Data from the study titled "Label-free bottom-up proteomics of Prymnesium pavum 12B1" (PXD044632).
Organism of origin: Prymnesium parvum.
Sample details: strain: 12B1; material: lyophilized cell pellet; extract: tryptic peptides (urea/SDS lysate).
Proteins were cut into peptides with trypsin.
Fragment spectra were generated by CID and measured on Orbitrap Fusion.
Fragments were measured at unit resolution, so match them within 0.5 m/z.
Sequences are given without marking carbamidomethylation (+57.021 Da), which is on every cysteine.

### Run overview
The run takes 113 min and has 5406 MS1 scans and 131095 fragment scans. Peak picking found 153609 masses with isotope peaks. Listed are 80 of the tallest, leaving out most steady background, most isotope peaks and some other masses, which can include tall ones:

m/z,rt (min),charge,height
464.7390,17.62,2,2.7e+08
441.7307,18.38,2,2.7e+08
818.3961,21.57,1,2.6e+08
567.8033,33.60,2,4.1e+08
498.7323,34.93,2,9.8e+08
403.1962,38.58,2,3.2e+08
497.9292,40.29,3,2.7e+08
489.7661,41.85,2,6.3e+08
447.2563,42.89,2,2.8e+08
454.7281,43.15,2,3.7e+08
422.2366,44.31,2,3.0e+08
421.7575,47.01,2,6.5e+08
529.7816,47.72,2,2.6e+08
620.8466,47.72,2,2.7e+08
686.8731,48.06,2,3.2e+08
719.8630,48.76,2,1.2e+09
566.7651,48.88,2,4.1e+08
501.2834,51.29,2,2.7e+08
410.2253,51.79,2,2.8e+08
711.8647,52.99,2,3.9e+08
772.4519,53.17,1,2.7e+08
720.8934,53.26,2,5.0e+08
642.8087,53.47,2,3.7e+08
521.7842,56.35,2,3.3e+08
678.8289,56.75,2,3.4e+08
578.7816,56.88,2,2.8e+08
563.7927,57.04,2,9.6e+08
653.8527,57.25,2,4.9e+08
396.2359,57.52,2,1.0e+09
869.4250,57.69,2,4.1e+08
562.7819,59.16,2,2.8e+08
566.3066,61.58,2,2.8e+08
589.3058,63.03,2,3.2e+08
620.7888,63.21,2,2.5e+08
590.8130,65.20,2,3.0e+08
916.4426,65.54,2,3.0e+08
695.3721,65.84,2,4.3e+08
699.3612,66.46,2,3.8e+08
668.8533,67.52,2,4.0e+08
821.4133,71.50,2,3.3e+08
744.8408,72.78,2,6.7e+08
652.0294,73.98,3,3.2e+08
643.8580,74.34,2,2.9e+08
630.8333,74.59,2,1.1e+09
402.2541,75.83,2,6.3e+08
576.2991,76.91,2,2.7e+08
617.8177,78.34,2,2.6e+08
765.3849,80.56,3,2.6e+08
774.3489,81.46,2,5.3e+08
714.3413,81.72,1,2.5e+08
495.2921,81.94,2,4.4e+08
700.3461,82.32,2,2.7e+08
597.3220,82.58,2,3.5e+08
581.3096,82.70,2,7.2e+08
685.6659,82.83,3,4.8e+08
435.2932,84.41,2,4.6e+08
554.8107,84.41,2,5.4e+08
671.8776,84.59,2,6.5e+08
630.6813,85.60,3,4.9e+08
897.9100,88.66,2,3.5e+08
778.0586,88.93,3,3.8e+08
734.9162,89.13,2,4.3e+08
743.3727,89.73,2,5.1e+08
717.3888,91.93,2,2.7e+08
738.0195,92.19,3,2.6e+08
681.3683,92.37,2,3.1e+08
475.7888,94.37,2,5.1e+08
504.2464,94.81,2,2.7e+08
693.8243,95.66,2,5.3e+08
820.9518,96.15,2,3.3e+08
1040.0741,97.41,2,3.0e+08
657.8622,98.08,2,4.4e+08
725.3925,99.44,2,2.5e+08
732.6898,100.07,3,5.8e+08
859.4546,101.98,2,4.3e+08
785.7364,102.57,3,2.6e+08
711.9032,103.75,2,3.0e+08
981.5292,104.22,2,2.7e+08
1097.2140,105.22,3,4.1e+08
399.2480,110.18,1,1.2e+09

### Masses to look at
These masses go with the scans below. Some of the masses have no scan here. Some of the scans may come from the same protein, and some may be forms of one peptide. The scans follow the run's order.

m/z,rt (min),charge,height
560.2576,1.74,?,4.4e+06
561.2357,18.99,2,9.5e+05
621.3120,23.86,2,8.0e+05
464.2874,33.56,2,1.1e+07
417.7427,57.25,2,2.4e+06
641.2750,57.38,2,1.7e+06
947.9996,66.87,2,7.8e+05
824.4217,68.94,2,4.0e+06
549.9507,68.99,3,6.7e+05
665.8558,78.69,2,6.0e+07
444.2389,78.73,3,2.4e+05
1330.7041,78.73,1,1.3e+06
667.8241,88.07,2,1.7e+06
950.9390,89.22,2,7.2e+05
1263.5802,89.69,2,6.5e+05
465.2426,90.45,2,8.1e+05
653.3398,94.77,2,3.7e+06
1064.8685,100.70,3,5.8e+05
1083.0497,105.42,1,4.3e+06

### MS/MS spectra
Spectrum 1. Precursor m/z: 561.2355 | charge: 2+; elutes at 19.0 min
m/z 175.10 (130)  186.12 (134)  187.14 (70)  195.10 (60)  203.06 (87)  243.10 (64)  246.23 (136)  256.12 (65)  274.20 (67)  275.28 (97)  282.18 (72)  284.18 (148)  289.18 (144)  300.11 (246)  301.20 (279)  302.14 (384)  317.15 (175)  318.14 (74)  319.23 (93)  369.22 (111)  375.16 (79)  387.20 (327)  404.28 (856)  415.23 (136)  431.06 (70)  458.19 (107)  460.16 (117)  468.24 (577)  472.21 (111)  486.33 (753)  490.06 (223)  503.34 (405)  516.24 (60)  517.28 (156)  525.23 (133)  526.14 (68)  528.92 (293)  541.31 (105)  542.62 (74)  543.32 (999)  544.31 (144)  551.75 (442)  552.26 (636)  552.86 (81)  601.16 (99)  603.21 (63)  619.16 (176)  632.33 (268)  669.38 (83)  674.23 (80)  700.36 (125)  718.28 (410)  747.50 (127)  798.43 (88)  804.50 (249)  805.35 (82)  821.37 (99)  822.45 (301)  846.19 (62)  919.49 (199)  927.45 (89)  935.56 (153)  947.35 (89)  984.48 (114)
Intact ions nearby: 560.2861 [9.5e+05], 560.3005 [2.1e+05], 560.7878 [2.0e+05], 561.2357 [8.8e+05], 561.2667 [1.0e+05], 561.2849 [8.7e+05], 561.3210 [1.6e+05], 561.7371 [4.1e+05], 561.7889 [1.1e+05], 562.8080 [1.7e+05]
Candidate sequences: {"DSDGDEVSAAR": "99%"}
Source protein: Uncharacterized protein (AB1Y20_001624, A0AB34KE60)
Peak annotations:
m/z 175.10 (130) [y1 or a2]  186.12 (134) [unknown]  187.14 (70) [unknown]  195.10 (60) [unknown]  203.06 (87) [b2]  243.10 (64) [y5-H2O 2+]  246.23 (136) [y2]  256.12 (65) [unknown]  274.20 (67) [unknown]  275.28 (97) [unknown]  282.18 (72) [unknown]  284.18 (148) [unknown]  289.18 (144) [unknown]  300.11 (246) [b3-H2O]  301.20 (279) [unknown]  302.14 (384) [unknown]  317.15 (175) [y3]  318.14 (74) [b3]  319.23 (93) [unknown]  369.22 (111) [unknown]  375.16 (79) [b4]  387.20 (327) [y4-NH3]  404.28 (856) [y4]  415.23 (136) [unknown]  431.06 (70) [unknown]  458.19 (107) [unknown]  460.16 (117) [unknown]  468.24 (577) [unknown]  472.21 (111) [b5-H2O]  486.33 (753) [y5-NH3]  490.06 (223) [b5]  503.34 (405) [y5]  516.24 (60) [unknown]  517.28 (156) [unknown]  525.23 (133) [unknown]  526.14 (68) [unknown]  528.92 (293) [unknown]  541.31 (105) [unknown]  542.62 (74) [unknown]  543.32 (999) [unknown]  544.31 (144) [unknown]  551.75 (442) [unknown]  552.26 (636) [precursor-H2O 2+]  552.86 (81) [unknown]  601.16 (99) [b6-H2O]  603.21 (63) [unknown]  619.16 (176) [b6]  632.33 (268) [y6]  669.38 (83) [unknown]  674.23 (80) [unknown]  700.36 (125) [b7-H2O]  718.28 (410) [b7]  747.50 (127) [y7]  798.43 (88) [unknown]  804.50 (249) [y8]  805.35 (82) [unknown]  821.37 (99) [unknown]  822.45 (301) [unknown]  846.19 (62) [unknown]  919.49 (199) [y9]  927.45 (89) [unknown]  935.56 (153) [unknown]  947.35 (89) [b10]  984.48 (114) [unknown]

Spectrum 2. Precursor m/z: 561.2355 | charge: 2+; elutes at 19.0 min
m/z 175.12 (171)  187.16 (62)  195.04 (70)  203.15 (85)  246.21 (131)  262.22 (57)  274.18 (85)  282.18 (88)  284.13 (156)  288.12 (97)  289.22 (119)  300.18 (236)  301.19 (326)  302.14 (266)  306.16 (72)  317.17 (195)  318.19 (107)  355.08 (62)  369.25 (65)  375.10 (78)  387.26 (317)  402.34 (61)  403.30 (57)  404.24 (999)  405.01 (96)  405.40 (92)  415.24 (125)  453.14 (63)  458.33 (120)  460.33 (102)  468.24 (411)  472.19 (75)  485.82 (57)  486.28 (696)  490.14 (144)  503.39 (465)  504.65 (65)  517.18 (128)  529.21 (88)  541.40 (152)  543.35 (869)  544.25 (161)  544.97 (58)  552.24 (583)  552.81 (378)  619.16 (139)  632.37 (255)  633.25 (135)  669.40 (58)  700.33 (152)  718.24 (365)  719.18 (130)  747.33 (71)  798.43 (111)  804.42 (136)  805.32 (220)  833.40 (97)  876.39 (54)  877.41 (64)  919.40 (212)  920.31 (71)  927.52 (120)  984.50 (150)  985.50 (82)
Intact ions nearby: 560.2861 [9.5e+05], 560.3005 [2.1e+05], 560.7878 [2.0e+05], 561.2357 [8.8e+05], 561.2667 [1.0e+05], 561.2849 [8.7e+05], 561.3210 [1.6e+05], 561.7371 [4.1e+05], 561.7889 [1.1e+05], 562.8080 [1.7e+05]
The same precursor as scan 1 and at about the same time. The peaks in common include that scan's y2, y3, y4, y5, y6, y7, y8 and y9.
Candidate sequences: {"DSDGDEVSAAR": "99%"}
Source protein: Uncharacterized protein (AB1Y20_001624, A0AB34KE60)
Peak annotations:
m/z 175.12 (171) [y1 or a2]  187.16 (62) [unknown]  195.04 (70) [unknown]  203.15 (85) [b2]  246.21 (131) [y2]  262.22 (57) [unknown]  274.18 (85) [unknown]  282.18 (88) [unknown]  284.13 (156) [unknown]  288.12 (97) [unknown]  289.22 (119) [unknown]  300.18 (236) [y3-NH3 or b3-H2O]  301.19 (326) [unknown]  302.14 (266) [unknown]  306.16 (72) [unknown]  317.17 (195) [y3]  318.19 (107) [unknown]  355.08 (62) [unknown]  369.25 (65) [unknown]  375.10 (78) [b4]  387.26 (317) [unknown]  402.34 (61) [unknown]  403.30 (57) [unknown]  404.24 (999) [y4]  405.01 (96) [unknown]  405.40 (92) [unknown]  415.24 (125) [unknown]  453.14 (63) [unknown]  458.33 (120) [unknown]  460.33 (102) [y9 2+]  468.24 (411) [unknown]  472.19 (75) [b5-H2O]  485.82 (57) [unknown]  486.28 (696) [y5-NH3]  490.14 (144) [b5]  503.39 (465) [y5]  504.65 (65) [unknown]  517.18 (128) [unknown]  529.21 (88) [unknown]  541.40 (152) [unknown]  543.35 (869) [unknown]  544.25 (161) [unknown]  544.97 (58) [unknown]  552.24 (583) [precursor-H2O 2+]  552.81 (378) [unknown]  619.16 (139) [b6]  632.37 (255) [y6]  633.25 (135) [y6 isotope]  669.40 (58) [unknown]  700.33 (152) [b7-H2O]  718.24 (365) [b7]  719.18 (130) [b7 isotope]  747.33 (71) [y7]  798.43 (111) [unknown]  804.42 (136) [y8]  805.32 (220) [b8]  833.40 (97) [unknown]  876.39 (54) [b9]  877.41 (64) [unknown]  919.40 (212) [y9]  920.31 (71) [y9 isotope]  927.52 (120) [unknown]  984.50 (150) [unknown]  985.50 (82) [unknown]

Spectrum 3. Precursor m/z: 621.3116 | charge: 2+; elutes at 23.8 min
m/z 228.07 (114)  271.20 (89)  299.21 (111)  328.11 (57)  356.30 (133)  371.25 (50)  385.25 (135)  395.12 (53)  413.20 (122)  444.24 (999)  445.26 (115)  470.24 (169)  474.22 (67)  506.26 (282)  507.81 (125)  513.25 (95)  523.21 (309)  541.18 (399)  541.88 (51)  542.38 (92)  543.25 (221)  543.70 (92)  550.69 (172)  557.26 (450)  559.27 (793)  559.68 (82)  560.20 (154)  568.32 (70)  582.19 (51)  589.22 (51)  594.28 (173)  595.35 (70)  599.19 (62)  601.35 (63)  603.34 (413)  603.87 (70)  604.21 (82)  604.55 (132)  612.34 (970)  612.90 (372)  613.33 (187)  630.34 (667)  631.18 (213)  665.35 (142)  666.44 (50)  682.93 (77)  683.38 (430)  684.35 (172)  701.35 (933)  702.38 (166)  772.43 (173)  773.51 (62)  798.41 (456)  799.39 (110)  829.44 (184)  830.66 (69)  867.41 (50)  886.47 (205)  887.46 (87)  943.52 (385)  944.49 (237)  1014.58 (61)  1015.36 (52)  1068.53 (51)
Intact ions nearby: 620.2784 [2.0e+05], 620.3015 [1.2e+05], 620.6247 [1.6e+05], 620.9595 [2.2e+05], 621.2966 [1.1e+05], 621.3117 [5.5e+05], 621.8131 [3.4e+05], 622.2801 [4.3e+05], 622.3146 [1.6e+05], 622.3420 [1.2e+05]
Candidate sequences: {"GVAAGGGAAADPATR": "99%"}
Source protein: Zinc transporter ZIP11 (AB1Y20_010267, A0AB34K3W9)
Peak annotations:
m/z 228.07 (114) [b3]  271.20 (89) [a4]  299.21 (111) [b4]  328.11 (57) [a5]  356.30 (133) [b5]  371.25 (50) [unknown]  385.25 (135) [a6]  395.12 (53) [b6-H2O]  413.20 (122) [b6]  444.24 (999) [y4]  445.26 (115) [y4 isotope]  470.24 (169) [b7]  474.22 (67) [unknown]  506.26 (282) [unknown]  507.81 (125) [y12 2+]  513.25 (95) [a8]  523.21 (309) [b8-H2O]  541.18 (399) [b8]  541.88 (51) [unknown]  542.38 (92) [unknown]  543.25 (221) [y13 2+]  543.70 (92) [unknown]  550.69 (172) [unknown]  557.26 (450) [unknown]  559.27 (793) [y5]  559.68 (82) [unknown]  560.20 (154) [unknown]  568.32 (70) [unknown]  582.19 (51) [unknown]  589.22 (51) [unknown]  594.28 (173) [b9-H2O]  595.35 (70) [unknown]  599.19 (62) [unknown]  601.35 (63) [unknown]  603.34 (413) [unknown]  603.87 (70) [unknown]  604.21 (82) [unknown]  604.55 (132) [unknown]  612.34 (970) [unknown]  612.90 (372) [unknown]  613.33 (187) [unknown]  630.34 (667) [y6]  631.18 (213) [y6 isotope]  665.35 (142) [b10-H2O]  666.44 (50) [b10-H2O isotope]  682.93 (77) [unknown]  683.38 (430) [b10]  684.35 (172) [unknown]  701.35 (933) [y7]  702.38 (166) [y7 isotope]  772.43 (173) [y8]  773.51 (62) [y8 isotope]  798.41 (456) [b11]  799.39 (110) [b11 isotope]  829.44 (184) [y9]  830.66 (69) [unknown]  867.41 (50) [a12]  886.47 (205) [y10]  887.46 (87) [y10 isotope]  943.52 (385) [y11]  944.49 (237) [y11 isotope]  1014.58 (61) [y12]  1015.36 (52) [unknown]  1068.53 (51) [y13-NH3]

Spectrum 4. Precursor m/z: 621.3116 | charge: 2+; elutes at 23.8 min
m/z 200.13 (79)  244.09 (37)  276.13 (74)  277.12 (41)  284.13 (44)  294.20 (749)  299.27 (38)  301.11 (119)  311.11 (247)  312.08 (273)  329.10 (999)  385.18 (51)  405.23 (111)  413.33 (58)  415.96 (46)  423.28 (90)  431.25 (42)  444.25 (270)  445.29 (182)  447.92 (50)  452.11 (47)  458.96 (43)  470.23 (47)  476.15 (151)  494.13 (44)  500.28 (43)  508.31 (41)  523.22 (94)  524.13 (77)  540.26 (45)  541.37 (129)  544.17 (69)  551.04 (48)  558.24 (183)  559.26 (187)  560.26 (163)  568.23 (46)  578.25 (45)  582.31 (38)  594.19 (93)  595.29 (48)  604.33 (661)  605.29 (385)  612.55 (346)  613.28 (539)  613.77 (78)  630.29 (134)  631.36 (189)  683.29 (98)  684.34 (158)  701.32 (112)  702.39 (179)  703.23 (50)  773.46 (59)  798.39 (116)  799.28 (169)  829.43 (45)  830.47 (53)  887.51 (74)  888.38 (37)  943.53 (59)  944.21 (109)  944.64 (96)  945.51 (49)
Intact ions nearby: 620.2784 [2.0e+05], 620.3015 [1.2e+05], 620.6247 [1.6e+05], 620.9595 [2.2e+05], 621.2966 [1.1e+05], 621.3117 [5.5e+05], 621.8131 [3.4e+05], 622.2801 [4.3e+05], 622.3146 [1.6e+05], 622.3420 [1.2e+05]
Same precursor as scan 3 and at about the same time. Recurring here: scan 3's b10, b11, y4, y5, y6, y7, y9 and y11.
Candidate sequences: {"GVAAGGGAAADPATR": "99%"}
Source protein: Zinc transporter ZIP11 (AB1Y20_010267, A0AB34K3W9)
Peak annotations:
m/z 200.13 (79) [a3]  244.09 (37) [unknown]  276.13 (74) [y2]  277.12 (41) [unknown]  284.13 (44) [unknown]  294.20 (749) [unknown]  299.27 (38) [b4]  301.11 (119) [unknown]  311.11 (247) [unknown]  312.08 (273) [unknown]  329.10 (999) [unknown]  385.18 (51) [a6]  405.23 (111) [unknown]  413.33 (58) [b6]  415.96 (46) [unknown]  423.28 (90) [unknown]  431.25 (42) [unknown]  444.25 (270) [y4]  445.29 (182) [unknown]  447.92 (50) [unknown]  452.11 (47) [unknown]  458.96 (43) [unknown]  470.23 (47) [b7]  476.15 (151) [unknown]  494.13 (44) [unknown]  500.28 (43) [unknown]  508.31 (41) [unknown]  523.22 (94) [b8-H2O]  524.13 (77) [unknown]  540.26 (45) [unknown]  541.37 (129) [unknown]  544.17 (69) [unknown]  551.04 (48) [unknown]  558.24 (183) [unknown]  559.26 (187) [y5]  560.26 (163) [unknown]  568.23 (46) [unknown]  578.25 (45) [unknown]  582.31 (38) [unknown]  594.19 (93) [unknown]  595.29 (48) [unknown]  604.33 (661) [unknown]  605.29 (385) [unknown]  612.55 (346) [precursor-H2O 2+]  613.28 (539) [unknown]  613.77 (78) [unknown]  630.29 (134) [y6]  631.36 (189) [unknown]  683.29 (98) [b10]  684.34 (158) [y7-NH3]  701.32 (112) [y7]  702.39 (179) [unknown]  703.23 (50) [unknown]  773.46 (59) [unknown]  798.39 (116) [b11]  799.28 (169) [unknown]  829.43 (45) [y9]  830.47 (53) [unknown]  887.51 (74) [unknown]  888.38 (37) [unknown]  943.53 (59) [y11]  944.21 (109) [unknown]  944.64 (96) [unknown]  945.51 (49) [unknown]

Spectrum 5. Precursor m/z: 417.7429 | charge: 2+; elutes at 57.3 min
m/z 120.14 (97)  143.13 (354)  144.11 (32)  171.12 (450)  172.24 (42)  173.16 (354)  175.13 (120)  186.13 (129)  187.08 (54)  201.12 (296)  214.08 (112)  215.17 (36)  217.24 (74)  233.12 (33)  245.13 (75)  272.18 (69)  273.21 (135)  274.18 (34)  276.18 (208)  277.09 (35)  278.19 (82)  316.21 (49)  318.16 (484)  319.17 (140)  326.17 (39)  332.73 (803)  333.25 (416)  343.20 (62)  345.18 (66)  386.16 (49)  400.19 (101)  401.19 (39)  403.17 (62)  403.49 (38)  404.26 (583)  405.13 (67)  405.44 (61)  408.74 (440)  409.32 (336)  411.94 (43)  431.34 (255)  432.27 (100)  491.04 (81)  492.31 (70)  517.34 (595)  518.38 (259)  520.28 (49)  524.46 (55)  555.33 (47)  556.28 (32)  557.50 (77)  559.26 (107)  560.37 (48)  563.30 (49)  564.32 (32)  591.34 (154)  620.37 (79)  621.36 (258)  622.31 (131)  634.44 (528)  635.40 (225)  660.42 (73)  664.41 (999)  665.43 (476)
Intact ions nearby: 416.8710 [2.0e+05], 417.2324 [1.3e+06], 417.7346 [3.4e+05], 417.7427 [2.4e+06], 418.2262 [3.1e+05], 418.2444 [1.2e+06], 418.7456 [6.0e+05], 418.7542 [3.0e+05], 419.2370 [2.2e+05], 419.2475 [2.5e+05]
Candidate sequences: {"GLFIQTR": "80%"}
Source protein: Glucosidase II subunit alpha (AB1Y20_010954, A0AB34ISS0), if the peptide is right
Peak annotations:
m/z 120.14 (97) [immonium F]  143.13 (354) [a2]  144.11 (32) [unknown]  171.12 (450) [b2]  172.24 (42) [unknown]  173.16 (354) [unknown]  175.13 (120) [y1]  186.13 (129) [unknown]  187.08 (54) [unknown]  201.12 (296) [unknown]  214.08 (112) [unknown]  215.17 (36) [unknown]  217.24 (74) [unknown]  233.12 (33) [unknown]  245.13 (75) [unknown]  272.18 (69) [unknown]  273.21 (135) [unknown]  274.18 (34) [unknown]  276.18 (208) [y2]  277.09 (35) [unknown]  278.19 (82) [unknown]  316.21 (49) [unknown]  318.16 (484) [b3]  319.17 (140) [unknown]  326.17 (39) [unknown]  332.73 (803) [y5 2+]  333.25 (416) [unknown]  343.20 (62) [unknown]  345.18 (66) [unknown]  386.16 (49) [unknown]  400.19 (101) [unknown]  401.19 (39) [unknown]  403.17 (62) [unknown]  403.49 (38) [unknown]  404.26 (583) [y3]  405.13 (67) [y3 isotope]  405.44 (61) [unknown]  408.74 (440) [precursor-H2O 2+]  409.32 (336) [unknown]  411.94 (43) [unknown]  431.34 (255) [b4]  432.27 (100) [b4 isotope]  491.04 (81) [unknown]  492.31 (70) [unknown]  517.34 (595) [y4]  518.38 (259) [y4 isotope]  520.28 (49) [unknown]  524.46 (55) [unknown]  555.33 (47) [unknown]  556.28 (32) [unknown]  557.50 (77) [unknown]  559.26 (107) [b5]  560.37 (48) [b5 isotope]  563.30 (49) [unknown]  564.32 (32) [unknown]  591.34 (154) [unknown]  620.37 (79) [unknown]  621.36 (258) [unknown]  622.31 (131) [unknown]  634.44 (528) [unknown]  635.40 (225) [unknown]  660.42 (73) [b6]  664.41 (999) [y5]  665.43 (476) [y5 isotope]

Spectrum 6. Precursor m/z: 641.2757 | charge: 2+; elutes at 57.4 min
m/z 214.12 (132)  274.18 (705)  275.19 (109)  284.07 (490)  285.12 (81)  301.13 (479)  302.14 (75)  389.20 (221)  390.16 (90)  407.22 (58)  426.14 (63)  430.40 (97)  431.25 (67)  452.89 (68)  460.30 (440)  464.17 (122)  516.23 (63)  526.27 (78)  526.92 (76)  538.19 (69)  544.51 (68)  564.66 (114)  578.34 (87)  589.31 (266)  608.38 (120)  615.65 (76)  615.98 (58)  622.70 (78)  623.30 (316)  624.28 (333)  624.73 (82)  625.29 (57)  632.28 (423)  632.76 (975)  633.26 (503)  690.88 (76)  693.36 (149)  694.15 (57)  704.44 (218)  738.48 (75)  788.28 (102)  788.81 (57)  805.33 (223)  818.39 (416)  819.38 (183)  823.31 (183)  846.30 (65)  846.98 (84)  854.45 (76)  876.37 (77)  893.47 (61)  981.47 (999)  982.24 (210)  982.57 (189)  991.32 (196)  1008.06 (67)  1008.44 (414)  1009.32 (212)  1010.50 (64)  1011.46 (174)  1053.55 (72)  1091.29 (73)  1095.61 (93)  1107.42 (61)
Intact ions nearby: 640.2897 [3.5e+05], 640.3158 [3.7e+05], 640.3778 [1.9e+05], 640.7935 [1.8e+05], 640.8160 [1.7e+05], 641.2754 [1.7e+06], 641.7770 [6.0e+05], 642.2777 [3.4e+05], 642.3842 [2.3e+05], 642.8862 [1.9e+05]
Candidate sequences: {"WNYNDEADVR": "99%"}
Source protein: Glucosidase II subunit alpha (AB1Y20_010954, A0AB34ISS0)
Peak annotations:
m/z 214.12 (132) [unknown]  274.18 (705) [y2]  275.19 (109) [unknown]  284.07 (490) [b2-NH3]  285.12 (81) [unknown]  301.13 (479) [b2]  302.14 (75) [unknown]  389.20 (221) [y3]  390.16 (90) [unknown]  407.22 (58) [unknown]  426.14 (63) [unknown]  430.40 (97) [unknown]  431.25 (67) [unknown]  452.89 (68) [unknown]  460.30 (440) [y4]  464.17 (122) [b3]  516.23 (63) [unknown]  526.27 (78) [unknown]  526.92 (76) [unknown]  538.19 (69) [unknown]  544.51 (68) [unknown]  564.66 (114) [unknown]  578.34 (87) [b4]  589.31 (266) [y5]  608.38 (120) [unknown]  615.65 (76) [unknown]  615.98 (58) [unknown]  622.70 (78) [unknown]  623.30 (316) [unknown]  624.28 (333) [unknown]  624.73 (82) [unknown]  625.29 (57) [unknown]  632.28 (423) [unknown]  632.76 (975) [precursor-H2O 2+]  633.26 (503) [precursor-NH3 2+]  690.88 (76) [unknown]  693.36 (149) [b5]  694.15 (57) [unknown]  704.44 (218) [y6]  738.48 (75) [unknown]  788.28 (102) [unknown]  788.81 (57) [unknown]  805.33 (223) [b6-NH3]  818.39 (416) [y7]  819.38 (183) [y7 isotope]  823.31 (183) [unknown]  846.30 (65) [unknown]  846.98 (84) [unknown]  854.45 (76) [unknown]  876.37 (77) [b7-NH3]  893.47 (61) [b7]  981.47 (999) [y8]  982.24 (210) [unknown]  982.57 (189) [unknown]  991.32 (196) [b8-NH3]  1008.06 (67) [unknown]  1008.44 (414) [b8]  1009.32 (212) [b8 isotope]  1010.50 (64) [unknown]  1011.46 (174) [unknown]  1053.55 (72) [unknown]  1091.29 (73) [unknown]  1095.61 (93) [y9]  1107.42 (61) [b9]

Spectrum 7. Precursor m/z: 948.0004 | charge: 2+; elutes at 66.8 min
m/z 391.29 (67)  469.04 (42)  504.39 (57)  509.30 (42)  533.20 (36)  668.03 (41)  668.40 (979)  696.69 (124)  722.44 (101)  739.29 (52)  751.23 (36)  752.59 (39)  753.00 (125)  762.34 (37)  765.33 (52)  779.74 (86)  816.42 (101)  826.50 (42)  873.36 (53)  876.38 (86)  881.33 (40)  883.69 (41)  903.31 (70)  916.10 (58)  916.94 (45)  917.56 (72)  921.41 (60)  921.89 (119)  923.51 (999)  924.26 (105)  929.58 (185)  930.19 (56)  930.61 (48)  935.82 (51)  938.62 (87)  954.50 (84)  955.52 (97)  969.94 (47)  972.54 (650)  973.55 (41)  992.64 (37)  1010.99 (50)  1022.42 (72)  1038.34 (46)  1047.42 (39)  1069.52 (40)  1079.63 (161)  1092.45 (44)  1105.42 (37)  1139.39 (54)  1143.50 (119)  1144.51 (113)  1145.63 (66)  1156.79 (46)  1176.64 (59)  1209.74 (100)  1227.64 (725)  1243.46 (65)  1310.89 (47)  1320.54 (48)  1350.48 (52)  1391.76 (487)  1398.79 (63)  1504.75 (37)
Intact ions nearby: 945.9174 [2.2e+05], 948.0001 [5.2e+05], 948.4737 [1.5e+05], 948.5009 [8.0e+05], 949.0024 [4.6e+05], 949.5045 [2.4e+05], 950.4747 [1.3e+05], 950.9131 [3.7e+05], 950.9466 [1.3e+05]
Candidate sequences: {"VYQLPSQGVPSAPPAQQK": "90%"}
Source protein: FCP1 homology domain-containing protein (AB1Y20_010666, A0AB34IS25)
Peak annotations:
m/z 391.29 (67) [b3]  469.04 (42) [unknown]  504.39 (57) [b4]  509.30 (42) [unknown]  533.20 (36) [unknown]  668.03 (41) [unknown]  668.40 (979) [y6]  696.69 (124) [y14 2+]  722.44 (101) [y7-NH3]  739.29 (52) [y7]  751.23 (36) [unknown]  752.59 (39) [unknown]  753.00 (125) [y15 2+]  762.34 (37) [unknown]  765.33 (52) [unknown]  779.74 (86) [unknown]  816.42 (101) [b7]  826.50 (42) [y8]  873.36 (53) [b8]  876.38 (86) [unknown]  881.33 (40) [unknown]  883.69 (41) [unknown]  903.31 (70) [unknown]  916.10 (58) [unknown]  916.94 (45) [unknown]  917.56 (72) [unknown]  921.41 (60) [unknown]  921.89 (119) [unknown]  923.51 (999) [y9]  924.26 (105) [unknown]  929.58 (185) [unknown]  930.19 (56) [unknown]  930.61 (48) [unknown]  935.82 (51) [unknown]  938.62 (87) [unknown]  954.50 (84) [b9-H2O]  955.52 (97) [b9-NH3]  969.94 (47) [unknown]  972.54 (650) [b9]  973.55 (41) [b9 isotope]  992.64 (37) [unknown]  1010.99 (50) [unknown]  1022.42 (72) [unknown]  1038.34 (46) [unknown]  1047.42 (39) [unknown]  1069.52 (40) [b10]  1079.63 (161) [y11]  1092.45 (44) [unknown]  1105.42 (37) [unknown]  1139.39 (54) [unknown]  1143.50 (119) [unknown]  1144.51 (113) [unknown]  1145.63 (66) [unknown]  1156.79 (46) [unknown]  1176.64 (59) [unknown]  1209.74 (100) [b12-H2O]  1227.64 (725) [b12]  1243.46 (65) [unknown]  1310.89 (47) [unknown]  1320.54 (48) [unknown]  1350.48 (52) [unknown]  1391.76 (487) [y14]  1398.79 (63) [unknown]  1504.75 (37) [y15]

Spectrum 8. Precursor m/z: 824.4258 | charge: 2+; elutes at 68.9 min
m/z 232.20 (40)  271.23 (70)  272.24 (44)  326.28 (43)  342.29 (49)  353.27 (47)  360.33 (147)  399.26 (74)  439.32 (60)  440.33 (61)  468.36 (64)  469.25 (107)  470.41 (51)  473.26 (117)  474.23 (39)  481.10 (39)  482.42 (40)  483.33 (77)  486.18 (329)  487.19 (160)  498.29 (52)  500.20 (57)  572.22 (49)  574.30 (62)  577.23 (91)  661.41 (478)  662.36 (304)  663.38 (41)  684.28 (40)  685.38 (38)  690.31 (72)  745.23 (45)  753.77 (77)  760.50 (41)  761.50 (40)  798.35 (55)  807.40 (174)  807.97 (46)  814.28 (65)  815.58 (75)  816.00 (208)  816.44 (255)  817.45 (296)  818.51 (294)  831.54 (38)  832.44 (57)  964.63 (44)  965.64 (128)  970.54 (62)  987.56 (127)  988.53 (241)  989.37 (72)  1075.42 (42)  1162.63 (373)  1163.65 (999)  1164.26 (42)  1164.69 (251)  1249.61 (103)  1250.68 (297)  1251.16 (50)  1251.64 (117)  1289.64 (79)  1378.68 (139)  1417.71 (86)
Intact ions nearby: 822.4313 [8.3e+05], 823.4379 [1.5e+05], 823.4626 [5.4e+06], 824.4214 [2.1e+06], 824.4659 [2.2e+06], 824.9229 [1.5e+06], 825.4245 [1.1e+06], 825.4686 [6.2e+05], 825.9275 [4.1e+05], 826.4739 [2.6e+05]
Candidate sequences: {"AAQQSPTFGVSTLQGR": "90%"}
Source protein: PPM-type phosphatase domain-containing protein (AB1Y20_021115, A0AB34JHV5)
Peak annotations:
m/z 232.20 (40) [y2]  271.23 (70) [b3]  272.24 (44) [unknown]  326.28 (43) [unknown]  342.29 (49) [y3-H2O]  353.27 (47) [unknown]  360.33 (147) [y3]  399.26 (74) [b4]  439.32 (60) [unknown]  440.33 (61) [unknown]  468.36 (64) [b5-H2O]  469.25 (107) [b5-NH3]  470.41 (51) [unknown]  473.26 (117) [y4]  474.23 (39) [y4 isotope]  481.10 (39) [unknown]  482.42 (40) [unknown]  483.33 (77) [unknown]  486.18 (329) [b5]  487.19 (160) [unknown]  498.29 (52) [unknown]  500.20 (57) [unknown]  572.22 (49) [unknown]  574.30 (62) [y5]  577.23 (91) [unknown]  661.41 (478) [y6]  662.36 (304) [unknown]  663.38 (41) [unknown]  684.28 (40) [b7]  685.38 (38) [unknown]  690.31 (72) [unknown]  745.23 (45) [unknown]  753.77 (77) [unknown]  760.50 (41) [y7]  761.50 (40) [unknown]  798.35 (55) [unknown]  807.40 (174) [unknown]  807.97 (46) [unknown]  814.28 (65) [unknown]  815.58 (75) [precursor-H2O 2+]  816.00 (208) [unknown]  816.44 (255) [unknown]  817.45 (296) [y8]  818.51 (294) [unknown]  831.54 (38) [b8]  832.44 (57) [unknown]  964.63 (44) [y9]  965.64 (128) [unknown]  970.54 (62) [b10-NH3]  987.56 (127) [b10]  988.53 (241) [unknown]  989.37 (72) [unknown]  1075.42 (42) [unknown]  1162.63 (373) [y11]  1163.65 (999) [unknown]  1164.26 (42) [unknown]  1164.69 (251) [unknown]  1249.61 (103) [y12]  1250.68 (297) [unknown]  1251.16 (50) [unknown]  1251.64 (117) [unknown]  1289.64 (79) [unknown]  1378.68 (139) [unknown]  1417.71 (86) [unknown]

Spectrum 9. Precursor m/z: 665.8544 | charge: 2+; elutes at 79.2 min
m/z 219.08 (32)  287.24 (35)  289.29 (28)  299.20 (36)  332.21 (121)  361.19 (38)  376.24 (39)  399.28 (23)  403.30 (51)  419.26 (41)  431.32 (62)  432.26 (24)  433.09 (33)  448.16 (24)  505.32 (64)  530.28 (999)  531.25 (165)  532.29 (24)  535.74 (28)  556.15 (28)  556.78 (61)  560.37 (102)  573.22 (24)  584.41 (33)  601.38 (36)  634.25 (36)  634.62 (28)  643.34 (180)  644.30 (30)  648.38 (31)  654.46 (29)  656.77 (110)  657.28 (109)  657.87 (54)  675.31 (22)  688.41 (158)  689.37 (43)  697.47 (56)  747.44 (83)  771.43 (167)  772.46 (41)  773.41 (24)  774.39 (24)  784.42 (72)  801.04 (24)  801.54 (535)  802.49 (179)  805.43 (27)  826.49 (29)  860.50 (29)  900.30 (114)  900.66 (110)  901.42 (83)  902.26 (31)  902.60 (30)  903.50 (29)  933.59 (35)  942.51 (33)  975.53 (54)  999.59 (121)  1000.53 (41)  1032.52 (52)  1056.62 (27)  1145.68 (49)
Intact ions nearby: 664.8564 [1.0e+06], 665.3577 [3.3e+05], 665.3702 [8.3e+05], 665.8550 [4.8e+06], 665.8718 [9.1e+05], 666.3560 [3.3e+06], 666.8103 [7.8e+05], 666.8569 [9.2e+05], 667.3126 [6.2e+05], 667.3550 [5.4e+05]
Candidate sequences: {"FAIVEQLPGSNR": "99%"}
Source protein: PPM-type phosphatase domain-containing protein (AB1Y20_021115, A0AB34JHV5)
Peak annotations:
m/z 219.08 (32) [b2]  287.24 (35) [unknown]  289.29 (28) [y2]  299.20 (36) [unknown]  332.21 (121) [b3]  361.19 (38) [unknown]  376.24 (39) [y3]  399.28 (23) [unknown]  403.30 (51) [a4]  419.26 (41) [unknown]  431.32 (62) [b4]  432.26 (24) [b4 isotope]  433.09 (33) [unknown]  448.16 (24) [unknown]  505.32 (64) [unknown]  530.28 (999) [y5]  531.25 (165) [y5 isotope]  532.29 (24) [unknown]  535.74 (28) [unknown]  556.15 (28) [unknown]  556.78 (61) [unknown]  560.37 (102) [b5]  573.22 (24) [unknown]  584.41 (33) [unknown]  601.38 (36) [unknown]  634.25 (36) [unknown]  634.62 (28) [unknown]  643.34 (180) [y6]  644.30 (30) [y6 isotope]  648.38 (31) [unknown]  654.46 (29) [unknown]  656.77 (110) [precursor-H2O 2+]  657.28 (109) [unknown]  657.87 (54) [unknown]  675.31 (22) [unknown]  688.41 (158) [b6]  689.37 (43) [b6 isotope]  697.47 (56) [unknown]  747.44 (83) [unknown]  771.43 (167) [y7]  772.46 (41) [y7 isotope]  773.41 (24) [unknown]  774.39 (24) [unknown]  784.42 (72) [b7-NH3]  801.04 (24) [unknown]  801.54 (535) [b7]  802.49 (179) [b7 isotope]  805.43 (27) [unknown]  826.49 (29) [unknown]  860.50 (29) [unknown]  900.30 (114) [y8]  900.66 (110) [unknown]  901.42 (83) [unknown]  902.26 (31) [unknown]  902.60 (30) [unknown]  903.50 (29) [unknown]  933.59 (35) [unknown]  942.51 (33) [unknown]  975.53 (54) [unknown]  999.59 (121) [y9]  1000.53 (41) [y9 isotope]  1032.52 (52) [unknown]  1056.62 (27) [unknown]  1145.68 (49) [unknown]

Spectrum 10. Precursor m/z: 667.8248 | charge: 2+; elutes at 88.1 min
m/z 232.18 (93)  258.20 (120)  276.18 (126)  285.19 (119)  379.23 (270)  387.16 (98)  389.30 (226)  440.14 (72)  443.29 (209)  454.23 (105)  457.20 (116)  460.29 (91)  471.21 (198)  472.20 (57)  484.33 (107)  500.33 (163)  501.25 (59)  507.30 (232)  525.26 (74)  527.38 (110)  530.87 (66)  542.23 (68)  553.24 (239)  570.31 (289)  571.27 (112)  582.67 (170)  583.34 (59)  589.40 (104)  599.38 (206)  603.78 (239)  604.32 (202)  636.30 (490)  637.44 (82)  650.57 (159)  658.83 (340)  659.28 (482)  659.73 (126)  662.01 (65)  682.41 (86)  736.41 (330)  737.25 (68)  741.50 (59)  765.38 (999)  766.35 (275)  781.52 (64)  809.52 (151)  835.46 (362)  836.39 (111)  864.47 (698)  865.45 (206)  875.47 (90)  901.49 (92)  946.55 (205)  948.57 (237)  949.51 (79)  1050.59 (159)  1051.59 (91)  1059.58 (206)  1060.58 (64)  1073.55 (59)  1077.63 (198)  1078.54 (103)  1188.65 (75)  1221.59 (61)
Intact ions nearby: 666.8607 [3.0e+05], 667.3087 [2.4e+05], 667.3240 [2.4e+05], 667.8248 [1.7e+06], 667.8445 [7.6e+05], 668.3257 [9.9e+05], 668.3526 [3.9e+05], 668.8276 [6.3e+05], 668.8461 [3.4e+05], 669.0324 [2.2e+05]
Candidate sequences: {"IGNWVEEQFGR": "99%"}
Source protein: Uncharacterized protein (AB1Y20_017389, A0AB34JP86)
Peak annotations:
m/z 232.18 (93) [y2]  258.20 (120) [unknown]  276.18 (126) [unknown]  285.19 (119) [b3]  379.23 (270) [y3]  387.16 (98) [unknown]  389.30 (226) [unknown]  440.14 (72) [unknown]  443.29 (209) [a4]  454.23 (105) [b4-NH3]  457.20 (116) [unknown]  460.29 (91) [unknown]  471.21 (198) [b4]  472.20 (57) [b4 isotope]  484.33 (107) [unknown]  500.33 (163) [unknown]  501.25 (59) [unknown]  507.30 (232) [y4]  525.26 (74) [unknown]  527.38 (110) [unknown]  530.87 (66) [unknown]  542.23 (68) [a5]  553.24 (239) [b5-NH3]  570.31 (289) [b5]  571.27 (112) [b5 isotope]  582.67 (170) [unknown]  583.34 (59) [unknown]  589.40 (104) [unknown]  599.38 (206) [unknown]  603.78 (239) [unknown]  604.32 (202) [unknown]  636.30 (490) [y5]  637.44 (82) [y5 isotope]  650.57 (159) [unknown]  658.83 (340) [precursor-H2O 2+]  659.28 (482) [unknown]  659.73 (126) [unknown]  662.01 (65) [unknown]  682.41 (86) [b6-NH3]  736.41 (330) [unknown]  737.25 (68) [unknown]  741.50 (59) [unknown]  765.38 (999) [y6]  766.35 (275) [y6 isotope]  781.52 (64) [unknown]  809.52 (151) [unknown]  835.46 (362) [unknown]  836.39 (111) [unknown]  864.47 (698) [y7]  865.45 (206) [y7 isotope]  875.47 (90) [unknown]  901.49 (92) [unknown]  946.55 (205) [unknown]  948.57 (237) [unknown]  949.51 (79) [unknown]  1050.59 (159) [y8]  1051.59 (91) [y8 isotope]  1059.58 (206) [unknown]  1060.58 (64) [unknown]  1073.55 (59) [unknown]  1077.63 (198) [unknown]  1078.54 (103) [unknown]  1188.65 (75) [unknown]  1221.59 (61) [y10]

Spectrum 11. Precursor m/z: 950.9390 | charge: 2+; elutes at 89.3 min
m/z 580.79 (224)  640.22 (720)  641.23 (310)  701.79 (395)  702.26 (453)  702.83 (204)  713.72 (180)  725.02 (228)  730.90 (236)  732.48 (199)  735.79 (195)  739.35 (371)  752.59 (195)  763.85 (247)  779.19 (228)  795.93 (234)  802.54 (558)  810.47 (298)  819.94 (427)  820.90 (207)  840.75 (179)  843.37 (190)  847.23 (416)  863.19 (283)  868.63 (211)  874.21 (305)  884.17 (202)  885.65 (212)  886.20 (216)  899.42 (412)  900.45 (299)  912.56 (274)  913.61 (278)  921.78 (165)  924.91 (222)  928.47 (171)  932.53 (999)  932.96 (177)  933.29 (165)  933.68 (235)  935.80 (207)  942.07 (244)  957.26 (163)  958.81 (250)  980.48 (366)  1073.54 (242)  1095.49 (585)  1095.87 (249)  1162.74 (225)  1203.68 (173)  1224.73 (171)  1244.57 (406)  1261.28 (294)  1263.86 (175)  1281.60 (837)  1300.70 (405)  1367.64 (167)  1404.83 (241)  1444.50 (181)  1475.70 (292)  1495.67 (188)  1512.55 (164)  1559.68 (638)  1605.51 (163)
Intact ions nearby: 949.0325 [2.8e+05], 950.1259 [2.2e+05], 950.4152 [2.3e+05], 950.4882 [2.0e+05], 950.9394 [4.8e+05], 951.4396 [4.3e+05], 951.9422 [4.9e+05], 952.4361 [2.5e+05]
Candidate sequences: {"EIVDYGEDGLAVYADGSK": "99%"}
Source protein: Glucosidase II subunit alpha (AB1Y20_010954, A0AB34ISS0)
Peak annotations:
m/z 580.79 (224) [unknown]  640.22 (720) [y6]  641.23 (310) [y6 isotope]  701.79 (395) [unknown]  702.26 (453) [unknown]  702.83 (204) [unknown]  713.72 (180) [unknown]  725.02 (228) [unknown]  730.90 (236) [unknown]  732.48 (199) [unknown]  735.79 (195) [unknown]  739.35 (371) [y7]  752.59 (195) [unknown]  763.85 (247) [unknown]  779.19 (228) [unknown]  795.93 (234) [unknown]  802.54 (558) [unknown]  810.47 (298) [y8]  819.94 (427) [unknown]  820.90 (207) [unknown]  840.75 (179) [unknown]  843.37 (190) [unknown]  847.23 (416) [unknown]  863.19 (283) [unknown]  868.63 (211) [unknown]  874.21 (305) [unknown]  884.17 (202) [unknown]  885.65 (212) [unknown]  886.20 (216) [unknown]  899.42 (412) [unknown]  900.45 (299) [unknown]  912.56 (274) [unknown]  913.61 (278) [unknown]  921.78 (165) [unknown]  924.91 (222) [unknown]  928.47 (171) [unknown]  932.53 (999) [unknown]  932.96 (177) [unknown]  933.29 (165) [unknown]  933.68 (235) [unknown]  935.80 (207) [unknown]  942.07 (244) [precursor-H2O 2+]  957.26 (163) [unknown]  958.81 (250) [unknown]  980.48 (366) [y10]  1073.54 (242) [b10-H2O]  1095.49 (585) [y11]  1095.87 (249) [unknown]  1162.74 (225) [unknown]  1203.68 (173) [unknown]  1224.73 (171) [unknown]  1244.57 (406) [unknown]  1261.28 (294) [unknown]  1263.86 (175) [unknown]  1281.60 (837) [y13]  1300.70 (405) [unknown]  1367.64 (167) [unknown]  1404.83 (241) [unknown]  1444.50 (181) [y14]  1475.70 (292) [unknown]  1495.67 (188) [b14]  1512.55 (164) [unknown]  1559.68 (638) [y15]  1605.51 (163) [unknown]

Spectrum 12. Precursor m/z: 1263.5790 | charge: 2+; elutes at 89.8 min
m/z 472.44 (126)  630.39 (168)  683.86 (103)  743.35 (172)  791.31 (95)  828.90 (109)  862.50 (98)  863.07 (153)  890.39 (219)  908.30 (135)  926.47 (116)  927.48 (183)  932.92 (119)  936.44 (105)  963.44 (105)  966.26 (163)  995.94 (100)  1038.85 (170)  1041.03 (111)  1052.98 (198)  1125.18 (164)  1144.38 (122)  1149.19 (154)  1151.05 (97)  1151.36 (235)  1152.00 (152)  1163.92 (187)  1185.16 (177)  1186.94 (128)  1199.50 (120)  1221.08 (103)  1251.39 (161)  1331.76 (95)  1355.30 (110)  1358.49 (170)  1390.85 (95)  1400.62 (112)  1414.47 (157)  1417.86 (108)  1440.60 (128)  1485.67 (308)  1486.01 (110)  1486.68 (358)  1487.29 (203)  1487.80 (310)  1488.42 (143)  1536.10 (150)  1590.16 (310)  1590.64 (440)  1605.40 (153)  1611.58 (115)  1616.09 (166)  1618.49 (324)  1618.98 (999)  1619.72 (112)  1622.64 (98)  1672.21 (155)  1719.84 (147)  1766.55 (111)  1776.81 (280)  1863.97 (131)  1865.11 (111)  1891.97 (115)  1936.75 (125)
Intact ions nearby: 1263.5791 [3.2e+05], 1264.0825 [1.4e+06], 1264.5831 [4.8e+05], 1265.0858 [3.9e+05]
Candidate sequences: {"WYDAVDGTPYTGGSEPTVSAPIDK": "90%"}
Source protein: Glucosidase II subunit alpha (AB1Y20_010954, A0AB34ISS0)
Peak annotations:
m/z 472.44 (126) [y4]  630.39 (168) [y6]  683.86 (103) [unknown]  743.35 (172) [unknown]  791.31 (95) [unknown]  828.90 (109) [unknown]  862.50 (98) [unknown]  863.07 (153) [unknown]  890.39 (219) [b8-H2O]  908.30 (135) [b8]  926.47 (116) [unknown]  927.48 (183) [y9]  932.92 (119) [unknown]  936.44 (105) [unknown]  963.44 (105) [unknown]  966.26 (163) [unknown]  995.94 (100) [y20 2+]  1038.85 (170) [unknown]  1041.03 (111) [unknown]  1052.98 (198) [unknown]  1125.18 (164) [unknown]  1144.38 (122) [unknown]  1149.19 (154) [unknown]  1151.05 (97) [unknown]  1151.36 (235) [unknown]  1152.00 (152) [unknown]  1163.92 (187) [unknown]  1185.16 (177) [unknown]  1186.94 (128) [unknown]  1199.50 (120) [unknown]  1221.08 (103) [unknown]  1251.39 (161) [b11-H2O]  1331.76 (95) [unknown]  1355.30 (110) [unknown]  1358.49 (170) [y14]  1390.85 (95) [unknown]  1400.62 (112) [unknown]  1414.47 (157) [unknown]  1417.86 (108) [unknown]  1440.60 (128) [unknown]  1485.67 (308) [unknown]  1486.01 (110) [unknown]  1486.68 (358) [unknown]  1487.29 (203) [unknown]  1487.80 (310) [unknown]  1488.42 (143) [unknown]  1536.10 (150) [unknown]  1590.16 (310) [unknown]  1590.64 (440) [unknown]  1605.40 (153) [unknown]  1611.58 (115) [unknown]  1616.09 (166) [unknown]  1618.49 (324) [unknown]  1618.98 (999) [y16]  1619.72 (112) [unknown]  1622.64 (98) [unknown]  1672.21 (155) [unknown]  1719.84 (147) [y17]  1766.55 (111) [unknown]  1776.81 (280) [y18]  1863.97 (131) [unknown]  1865.11 (111) [unknown]  1891.97 (115) [y19]  1936.75 (125) [unknown]

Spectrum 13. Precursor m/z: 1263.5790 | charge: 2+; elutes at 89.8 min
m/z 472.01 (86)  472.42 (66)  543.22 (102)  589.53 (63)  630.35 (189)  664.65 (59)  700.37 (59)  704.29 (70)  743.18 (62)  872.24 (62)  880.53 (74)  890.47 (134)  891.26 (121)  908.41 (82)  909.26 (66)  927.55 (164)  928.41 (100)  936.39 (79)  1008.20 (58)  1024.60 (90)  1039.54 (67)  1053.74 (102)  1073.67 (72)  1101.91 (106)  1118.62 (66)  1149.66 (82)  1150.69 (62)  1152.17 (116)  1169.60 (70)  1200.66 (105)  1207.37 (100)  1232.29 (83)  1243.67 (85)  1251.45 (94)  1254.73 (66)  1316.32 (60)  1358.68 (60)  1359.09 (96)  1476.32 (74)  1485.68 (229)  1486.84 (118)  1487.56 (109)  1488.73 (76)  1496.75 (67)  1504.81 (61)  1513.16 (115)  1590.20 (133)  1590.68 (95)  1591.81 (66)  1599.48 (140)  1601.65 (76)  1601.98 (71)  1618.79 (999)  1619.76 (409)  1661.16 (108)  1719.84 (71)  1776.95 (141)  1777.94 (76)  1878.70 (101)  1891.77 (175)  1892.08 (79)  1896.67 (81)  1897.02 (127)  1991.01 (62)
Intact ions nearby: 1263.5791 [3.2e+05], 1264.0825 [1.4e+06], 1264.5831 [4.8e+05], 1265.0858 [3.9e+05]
The same precursor as scan 12 and at about the same time. Recurring here: scan 12's y4, y6, y9, y14, y16, y17, y18 and y19.
Candidate sequences: {"WYDAVDGTPYTGGSEPTVSAPIDK": "90%"}
Source protein: Glucosidase II subunit alpha (AB1Y20_010954, A0AB34ISS0)
Peak annotations:
m/z 472.01 (86) [y4]  472.42 (66) [unknown]  543.22 (102) [y5]  589.53 (63) [unknown]  630.35 (189) [y6]  664.65 (59) [unknown]  700.37 (59) [unknown]  704.29 (70) [unknown]  743.18 (62) [unknown]  872.24 (62) [unknown]  880.53 (74) [unknown]  890.47 (134) [b8-H2O]  891.26 (121) [unknown]  908.41 (82) [b8]  909.26 (66) [unknown]  927.55 (164) [y9]  928.41 (100) [y9 isotope]  936.39 (79) [unknown]  1008.20 (58) [unknown]  1024.60 (90) [unknown]  1039.54 (67) [y10-NH3]  1053.74 (102) [unknown]  1073.67 (72) [unknown]  1101.91 (106) [unknown]  1118.62 (66) [unknown]  1149.66 (82) [unknown]  1150.69 (62) [unknown]  1152.17 (116) [unknown]  1169.60 (70) [unknown]  1200.66 (105) [y12]  1207.37 (100) [unknown]  1232.29 (83) [unknown]  1243.67 (85) [unknown]  1251.45 (94) [b11-H2O]  1254.73 (66) [precursor-H2O 2+]  1316.32 (60) [unknown]  1358.68 (60) [y14]  1359.09 (96) [unknown]  1476.32 (74) [unknown]  1485.68 (229) [unknown]  1486.84 (118) [unknown]  1487.56 (109) [unknown]  1488.73 (76) [unknown]  1496.75 (67) [unknown]  1504.81 (61) [y15-NH3]  1513.16 (115) [unknown]  1590.20 (133) [unknown]  1590.68 (95) [unknown]  1591.81 (66) [unknown]  1599.48 (140) [b15]  1601.65 (76) [y16-NH3]  1601.98 (71) [unknown]  1618.79 (999) [y16]  1619.76 (409) [y16 isotope]  1661.16 (108) [unknown]  1719.84 (71) [y17]  1776.95 (141) [y18]  1777.94 (76) [y18 isotope]  1878.70 (101) [b18-H2O]  1891.77 (175) [y19]  1892.08 (79) [unknown]  1896.67 (81) [unknown]  1897.02 (127) [b18]  1991.01 (62) [y20]

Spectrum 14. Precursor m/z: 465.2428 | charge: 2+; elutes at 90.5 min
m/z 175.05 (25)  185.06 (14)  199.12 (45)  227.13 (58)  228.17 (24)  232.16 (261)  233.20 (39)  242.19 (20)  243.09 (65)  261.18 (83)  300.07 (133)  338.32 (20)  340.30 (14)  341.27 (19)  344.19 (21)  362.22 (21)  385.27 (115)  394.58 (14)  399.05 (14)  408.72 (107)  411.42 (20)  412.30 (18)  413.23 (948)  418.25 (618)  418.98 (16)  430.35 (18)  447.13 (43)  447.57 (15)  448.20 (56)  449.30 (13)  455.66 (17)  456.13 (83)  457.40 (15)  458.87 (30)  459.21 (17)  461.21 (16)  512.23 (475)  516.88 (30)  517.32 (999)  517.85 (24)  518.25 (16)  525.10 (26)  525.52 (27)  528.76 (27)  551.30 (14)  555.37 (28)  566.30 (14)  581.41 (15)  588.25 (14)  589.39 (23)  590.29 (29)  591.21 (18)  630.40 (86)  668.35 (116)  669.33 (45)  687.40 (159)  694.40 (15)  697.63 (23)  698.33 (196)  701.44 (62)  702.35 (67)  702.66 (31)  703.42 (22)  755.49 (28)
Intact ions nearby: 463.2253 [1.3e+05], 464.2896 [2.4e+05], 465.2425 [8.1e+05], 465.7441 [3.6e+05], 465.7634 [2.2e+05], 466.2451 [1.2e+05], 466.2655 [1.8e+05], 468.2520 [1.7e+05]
Candidate sequences: {"[Acetyl]-AEGIVWGR": "99%"}
Source protein: Uncharacterized protein (AB1Y20_017389, A0AB34JP86)
Peak annotations:
m/z 175.05 (25) [y1]  185.06 (14) [unknown]  199.12 (45) [unknown]  227.13 (58) [unknown]  228.17 (24) [unknown]  232.16 (261) [y2]  233.20 (39) [unknown]  242.19 (20) [unknown]  243.09 (65) [b2]  261.18 (83) [unknown]  300.07 (133) [b3]  338.32 (20) [unknown]  340.30 (14) [unknown]  341.27 (19) [unknown]  344.19 (21) [y6 2+]  362.22 (21) [unknown]  385.27 (115) [a4]  394.58 (14) [unknown]  399.05 (14) [unknown]  408.72 (107) [y7 2+]  411.42 (20) [unknown]  412.30 (18) [unknown]  413.23 (948) [b4]  418.25 (618) [y3]  418.98 (16) [unknown]  430.35 (18) [unknown]  447.13 (43) [unknown]  447.57 (15) [unknown]  448.20 (56) [unknown]  449.30 (13) [unknown]  455.66 (17) [unknown]  456.13 (83) [precursor-H2O 2+]  457.40 (15) [unknown]  458.87 (30) [unknown]  459.21 (17) [unknown]  461.21 (16) [unknown]  512.23 (475) [b5]  516.88 (30) [unknown]  517.32 (999) [y4]  517.85 (24) [unknown]  518.25 (16) [unknown]  525.10 (26) [unknown]  525.52 (27) [unknown]  528.76 (27) [unknown]  551.30 (14) [unknown]  555.37 (28) [unknown]  566.30 (14) [unknown]  581.41 (15) [unknown]  588.25 (14) [unknown]  589.39 (23) [unknown]  590.29 (29) [unknown]  591.21 (18) [unknown]  630.40 (86) [y5]  668.35 (116) [unknown]  669.33 (45) [unknown]  687.40 (159) [y6]  694.40 (15) [unknown]  697.63 (23) [unknown]  698.33 (196) [b6]  701.44 (62) [unknown]  702.35 (67) [unknown]  702.66 (31) [unknown]  703.42 (22) [unknown]  755.49 (28) [b7]

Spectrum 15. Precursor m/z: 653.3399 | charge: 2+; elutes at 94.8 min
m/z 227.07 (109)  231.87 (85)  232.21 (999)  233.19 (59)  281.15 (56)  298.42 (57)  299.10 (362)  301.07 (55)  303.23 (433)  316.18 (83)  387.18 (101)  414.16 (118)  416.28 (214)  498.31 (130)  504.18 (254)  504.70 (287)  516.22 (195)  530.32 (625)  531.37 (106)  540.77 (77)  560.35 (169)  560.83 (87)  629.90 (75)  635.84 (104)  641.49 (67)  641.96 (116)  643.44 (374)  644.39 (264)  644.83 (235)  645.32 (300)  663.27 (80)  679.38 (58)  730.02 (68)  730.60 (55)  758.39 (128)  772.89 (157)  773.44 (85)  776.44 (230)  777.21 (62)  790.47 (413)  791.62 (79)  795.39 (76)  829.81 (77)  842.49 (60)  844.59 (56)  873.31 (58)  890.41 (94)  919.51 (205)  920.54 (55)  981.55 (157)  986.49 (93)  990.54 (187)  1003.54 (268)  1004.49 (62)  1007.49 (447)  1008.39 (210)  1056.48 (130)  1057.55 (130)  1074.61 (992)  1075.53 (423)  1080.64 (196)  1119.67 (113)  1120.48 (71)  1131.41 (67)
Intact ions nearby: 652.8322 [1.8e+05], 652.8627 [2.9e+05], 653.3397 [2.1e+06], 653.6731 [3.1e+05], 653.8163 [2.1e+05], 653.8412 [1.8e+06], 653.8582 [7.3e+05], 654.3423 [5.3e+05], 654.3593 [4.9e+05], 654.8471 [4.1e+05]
Candidate sequences: {"SVEAEFLNIAGR": "99%"}
Source protein: PPM-type phosphatase domain-containing protein (AB1Y20_021115, A0AB34JHV5)
Peak annotations:
m/z 227.07 (109) [unknown]  231.87 (85) [unknown]  232.21 (999) [y2]  233.19 (59) [unknown]  281.15 (56) [unknown]  298.42 (57) [unknown]  299.10 (362) [unknown]  301.07 (55) [unknown]  303.23 (433) [y3]  316.18 (83) [b3]  387.18 (101) [b4]  414.16 (118) [unknown]  416.28 (214) [y4]  498.31 (130) [b5-H2O]  504.18 (254) [unknown]  504.70 (287) [unknown]  516.22 (195) [b5]  530.32 (625) [y5]  531.37 (106) [y5 isotope]  540.77 (77) [unknown]  560.35 (169) [y10 2+]  560.83 (87) [unknown]  629.90 (75) [unknown]  635.84 (104) [unknown]  641.49 (67) [unknown]  641.96 (116) [unknown]  643.44 (374) [y6]  644.39 (264) [unknown]  644.83 (235) [unknown]  645.32 (300) [b6-H2O]  663.27 (80) [b6]  679.38 (58) [unknown]  730.02 (68) [unknown]  730.60 (55) [unknown]  758.39 (128) [b7-H2O]  772.89 (157) [unknown]  773.44 (85) [y7-NH3]  776.44 (230) [b7]  777.21 (62) [unknown]  790.47 (413) [y7]  791.62 (79) [y7 isotope]  795.39 (76) [unknown]  829.81 (77) [unknown]  842.49 (60) [unknown]  844.59 (56) [unknown]  873.31 (58) [unknown]  890.41 (94) [b8]  919.51 (205) [y8]  920.54 (55) [y8 isotope]  981.55 (157) [unknown]  986.49 (93) [b9-NH3]  990.54 (187) [y9]  1003.54 (268) [b9]  1004.49 (62) [b9 isotope]  1007.49 (447) [unknown]  1008.39 (210) [unknown]  1056.48 (130) [b10-H2O]  1057.55 (130) [b10-NH3]  1074.61 (992) [b10]  1075.53 (423) [b10 isotope]  1080.64 (196) [unknown]  1119.67 (113) [y10]  1120.48 (71) [y10 isotope]  1131.41 (67) [unknown]

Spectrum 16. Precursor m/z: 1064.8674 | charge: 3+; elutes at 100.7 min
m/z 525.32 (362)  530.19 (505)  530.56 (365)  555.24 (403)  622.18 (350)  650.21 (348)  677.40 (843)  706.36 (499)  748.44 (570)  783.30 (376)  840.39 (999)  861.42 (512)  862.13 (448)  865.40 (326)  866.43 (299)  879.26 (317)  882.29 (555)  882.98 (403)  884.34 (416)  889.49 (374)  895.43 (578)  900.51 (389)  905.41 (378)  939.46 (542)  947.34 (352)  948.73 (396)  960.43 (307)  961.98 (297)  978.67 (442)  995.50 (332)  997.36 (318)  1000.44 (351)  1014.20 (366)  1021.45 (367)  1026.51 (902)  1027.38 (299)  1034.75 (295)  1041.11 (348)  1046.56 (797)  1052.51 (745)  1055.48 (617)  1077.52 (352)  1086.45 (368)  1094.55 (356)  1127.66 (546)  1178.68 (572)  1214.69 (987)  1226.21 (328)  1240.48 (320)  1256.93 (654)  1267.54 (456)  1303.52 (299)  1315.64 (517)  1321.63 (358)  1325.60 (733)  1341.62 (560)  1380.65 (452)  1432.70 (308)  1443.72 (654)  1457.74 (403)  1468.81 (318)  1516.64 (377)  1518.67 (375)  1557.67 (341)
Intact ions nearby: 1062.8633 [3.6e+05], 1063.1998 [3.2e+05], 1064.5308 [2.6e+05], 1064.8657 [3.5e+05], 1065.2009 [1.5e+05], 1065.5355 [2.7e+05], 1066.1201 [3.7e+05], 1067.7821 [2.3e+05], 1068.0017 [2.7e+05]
Candidate sequences: {"QFM[Oxidation]SGPAFLVKPITSQGATSTSVYFPGAGTK with an M+1 precursor": "95%"}
Source protein: Glucosidase II subunit alpha (AB1Y20_010954, A0AB34ISS0)
Peak annotations:
m/z 525.32 (362) [unknown]  530.19 (505) [y6]  530.56 (365) [unknown]  555.24 (403) [unknown]  622.18 (350) [unknown]  650.21 (348) [unknown]  677.40 (843) [y7]  706.36 (499) [unknown]  748.44 (570) [unknown]  783.30 (376) [unknown]  840.39 (999) [y8]  861.42 (512) [unknown]  862.13 (448) [unknown]  865.40 (326) [unknown]  866.43 (299) [unknown]  879.26 (317) [unknown]  882.29 (555) [b8]  882.98 (403) [unknown]  884.34 (416) [unknown]  889.49 (374) [unknown]  895.43 (578) [unknown]  900.51 (389) [unknown]  905.41 (378) [unknown]  939.46 (542) [y9]  947.34 (352) [unknown]  948.73 (396) [unknown]  960.43 (307) [unknown]  961.98 (297) [unknown]  978.67 (442) [unknown]  995.50 (332) [b9]  997.36 (318) [unknown]  1000.44 (351) [unknown]  1014.20 (366) [unknown]  1021.45 (367) [unknown]  1026.51 (902) [y10]  1027.38 (299) [y10 isotope]  1034.75 (295) [unknown]  1041.11 (348) [unknown]  1046.56 (797) [unknown]  1052.51 (745) [unknown]  1055.48 (617) [unknown]  1077.52 (352) [unknown]  1086.45 (368) [unknown]  1094.55 (356) [b10]  1127.66 (546) [y11]  1178.68 (572) [unknown]  1214.69 (987) [y12]  1226.21 (328) [unknown]  1240.48 (320) [unknown]  1256.93 (654) [unknown]  1267.54 (456) [unknown]  1303.52 (299) [unknown]  1315.64 (517) [y13]  1321.63 (358) [unknown]  1325.60 (733) [unknown]  1341.62 (560) [y27 2+]  1380.65 (452) [b26 2+]  1432.70 (308) [b13]  1443.72 (654) [y15]  1457.74 (403) [unknown]  1468.81 (318) [unknown]  1516.64 (377) [unknown]  1518.67 (375) [unknown]  1557.67 (341) [unknown]

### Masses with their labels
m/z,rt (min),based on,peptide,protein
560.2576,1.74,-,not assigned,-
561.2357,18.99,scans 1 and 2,DSDGDEVSAAR,Uncharacterized protein (A0AB34KE60)
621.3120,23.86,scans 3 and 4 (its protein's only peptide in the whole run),GVAAGGGAAADPATR,Zinc transporter ZIP11 (A0AB34K3W9) (rests on one peptide)
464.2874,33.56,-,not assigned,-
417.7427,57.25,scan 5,GLFIQTR (uncertain),"Glucosidase II subunit alpha (A0AB34ISS0), if the peptide is right"
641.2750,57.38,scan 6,WNYNDEADVR,Glucosidase II subunit alpha (A0AB34ISS0)
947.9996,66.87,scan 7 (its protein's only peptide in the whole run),VYQLPSQGVPSAPPAQQK,FCP1 homology domain-containing protein (A0AB34IS25) (rests on one peptide)
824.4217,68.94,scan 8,AAQQSPTFGVSTLQGR,PPM-type phosphatase domain-containing protein (A0AB34JHV5)
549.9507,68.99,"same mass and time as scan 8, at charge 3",AAQQSPTFGVSTLQGR,PPM-type phosphatase domain-containing protein (A0AB34JHV5)
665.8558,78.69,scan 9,FAIVEQLPGSNR,PPM-type phosphatase domain-containing protein (A0AB34JHV5)
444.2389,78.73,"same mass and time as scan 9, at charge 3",FAIVEQLPGSNR,PPM-type phosphatase domain-containing protein (A0AB34JHV5)
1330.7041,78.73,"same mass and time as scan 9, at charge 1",FAIVEQLPGSNR,PPM-type phosphatase domain-containing protein (A0AB34JHV5)
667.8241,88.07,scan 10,IGNWVEEQFGR,Uncharacterized protein (A0AB34JP86)
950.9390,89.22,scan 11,EIVDYGEDGLAVYADGSK,Glucosidase II subunit alpha (A0AB34ISS0)
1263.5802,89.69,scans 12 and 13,WYDAVDGTPYTGGSEPTVSAPIDK,Glucosidase II subunit alpha (A0AB34ISS0)
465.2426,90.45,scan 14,[Acetyl]-AEGIVWGR,Uncharacterized protein (A0AB34JP86)
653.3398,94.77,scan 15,SVEAEFLNIAGR,PPM-type phosphatase domain-containing protein (A0AB34JHV5)
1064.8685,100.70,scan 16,QFM[Oxidation]SGPAFLVKPITSQGATSTSVYFPGAGTK with an M+1 precursor,Glucosidase II subunit alpha (A0AB34ISS0)
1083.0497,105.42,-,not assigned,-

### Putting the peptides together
- Scans 6, 11, 12, 13 and 16: 4 peptides of Glucosidase II subunit alpha (AB1Y20_010954, A0AB34ISS0). These scans cover residues 213-230, 416-425 and 767-821 of its 967 residues. Scan 5 may belong here too.
- Scans 8, 9 and 15: 3 peptides of PPM-type phosphatase domain-containing protein (AB1Y20_021115, A0AB34JHV5). These scans cover residues 62-77, 85-96 and 144-155 of its 385 residues.
- Scans 10 and 14: 2 peptides of Uncharacterized protein (AB1Y20_017389, A0AB34JP86). These scans cover residues 2-9 and 30-40 of its 178 residues.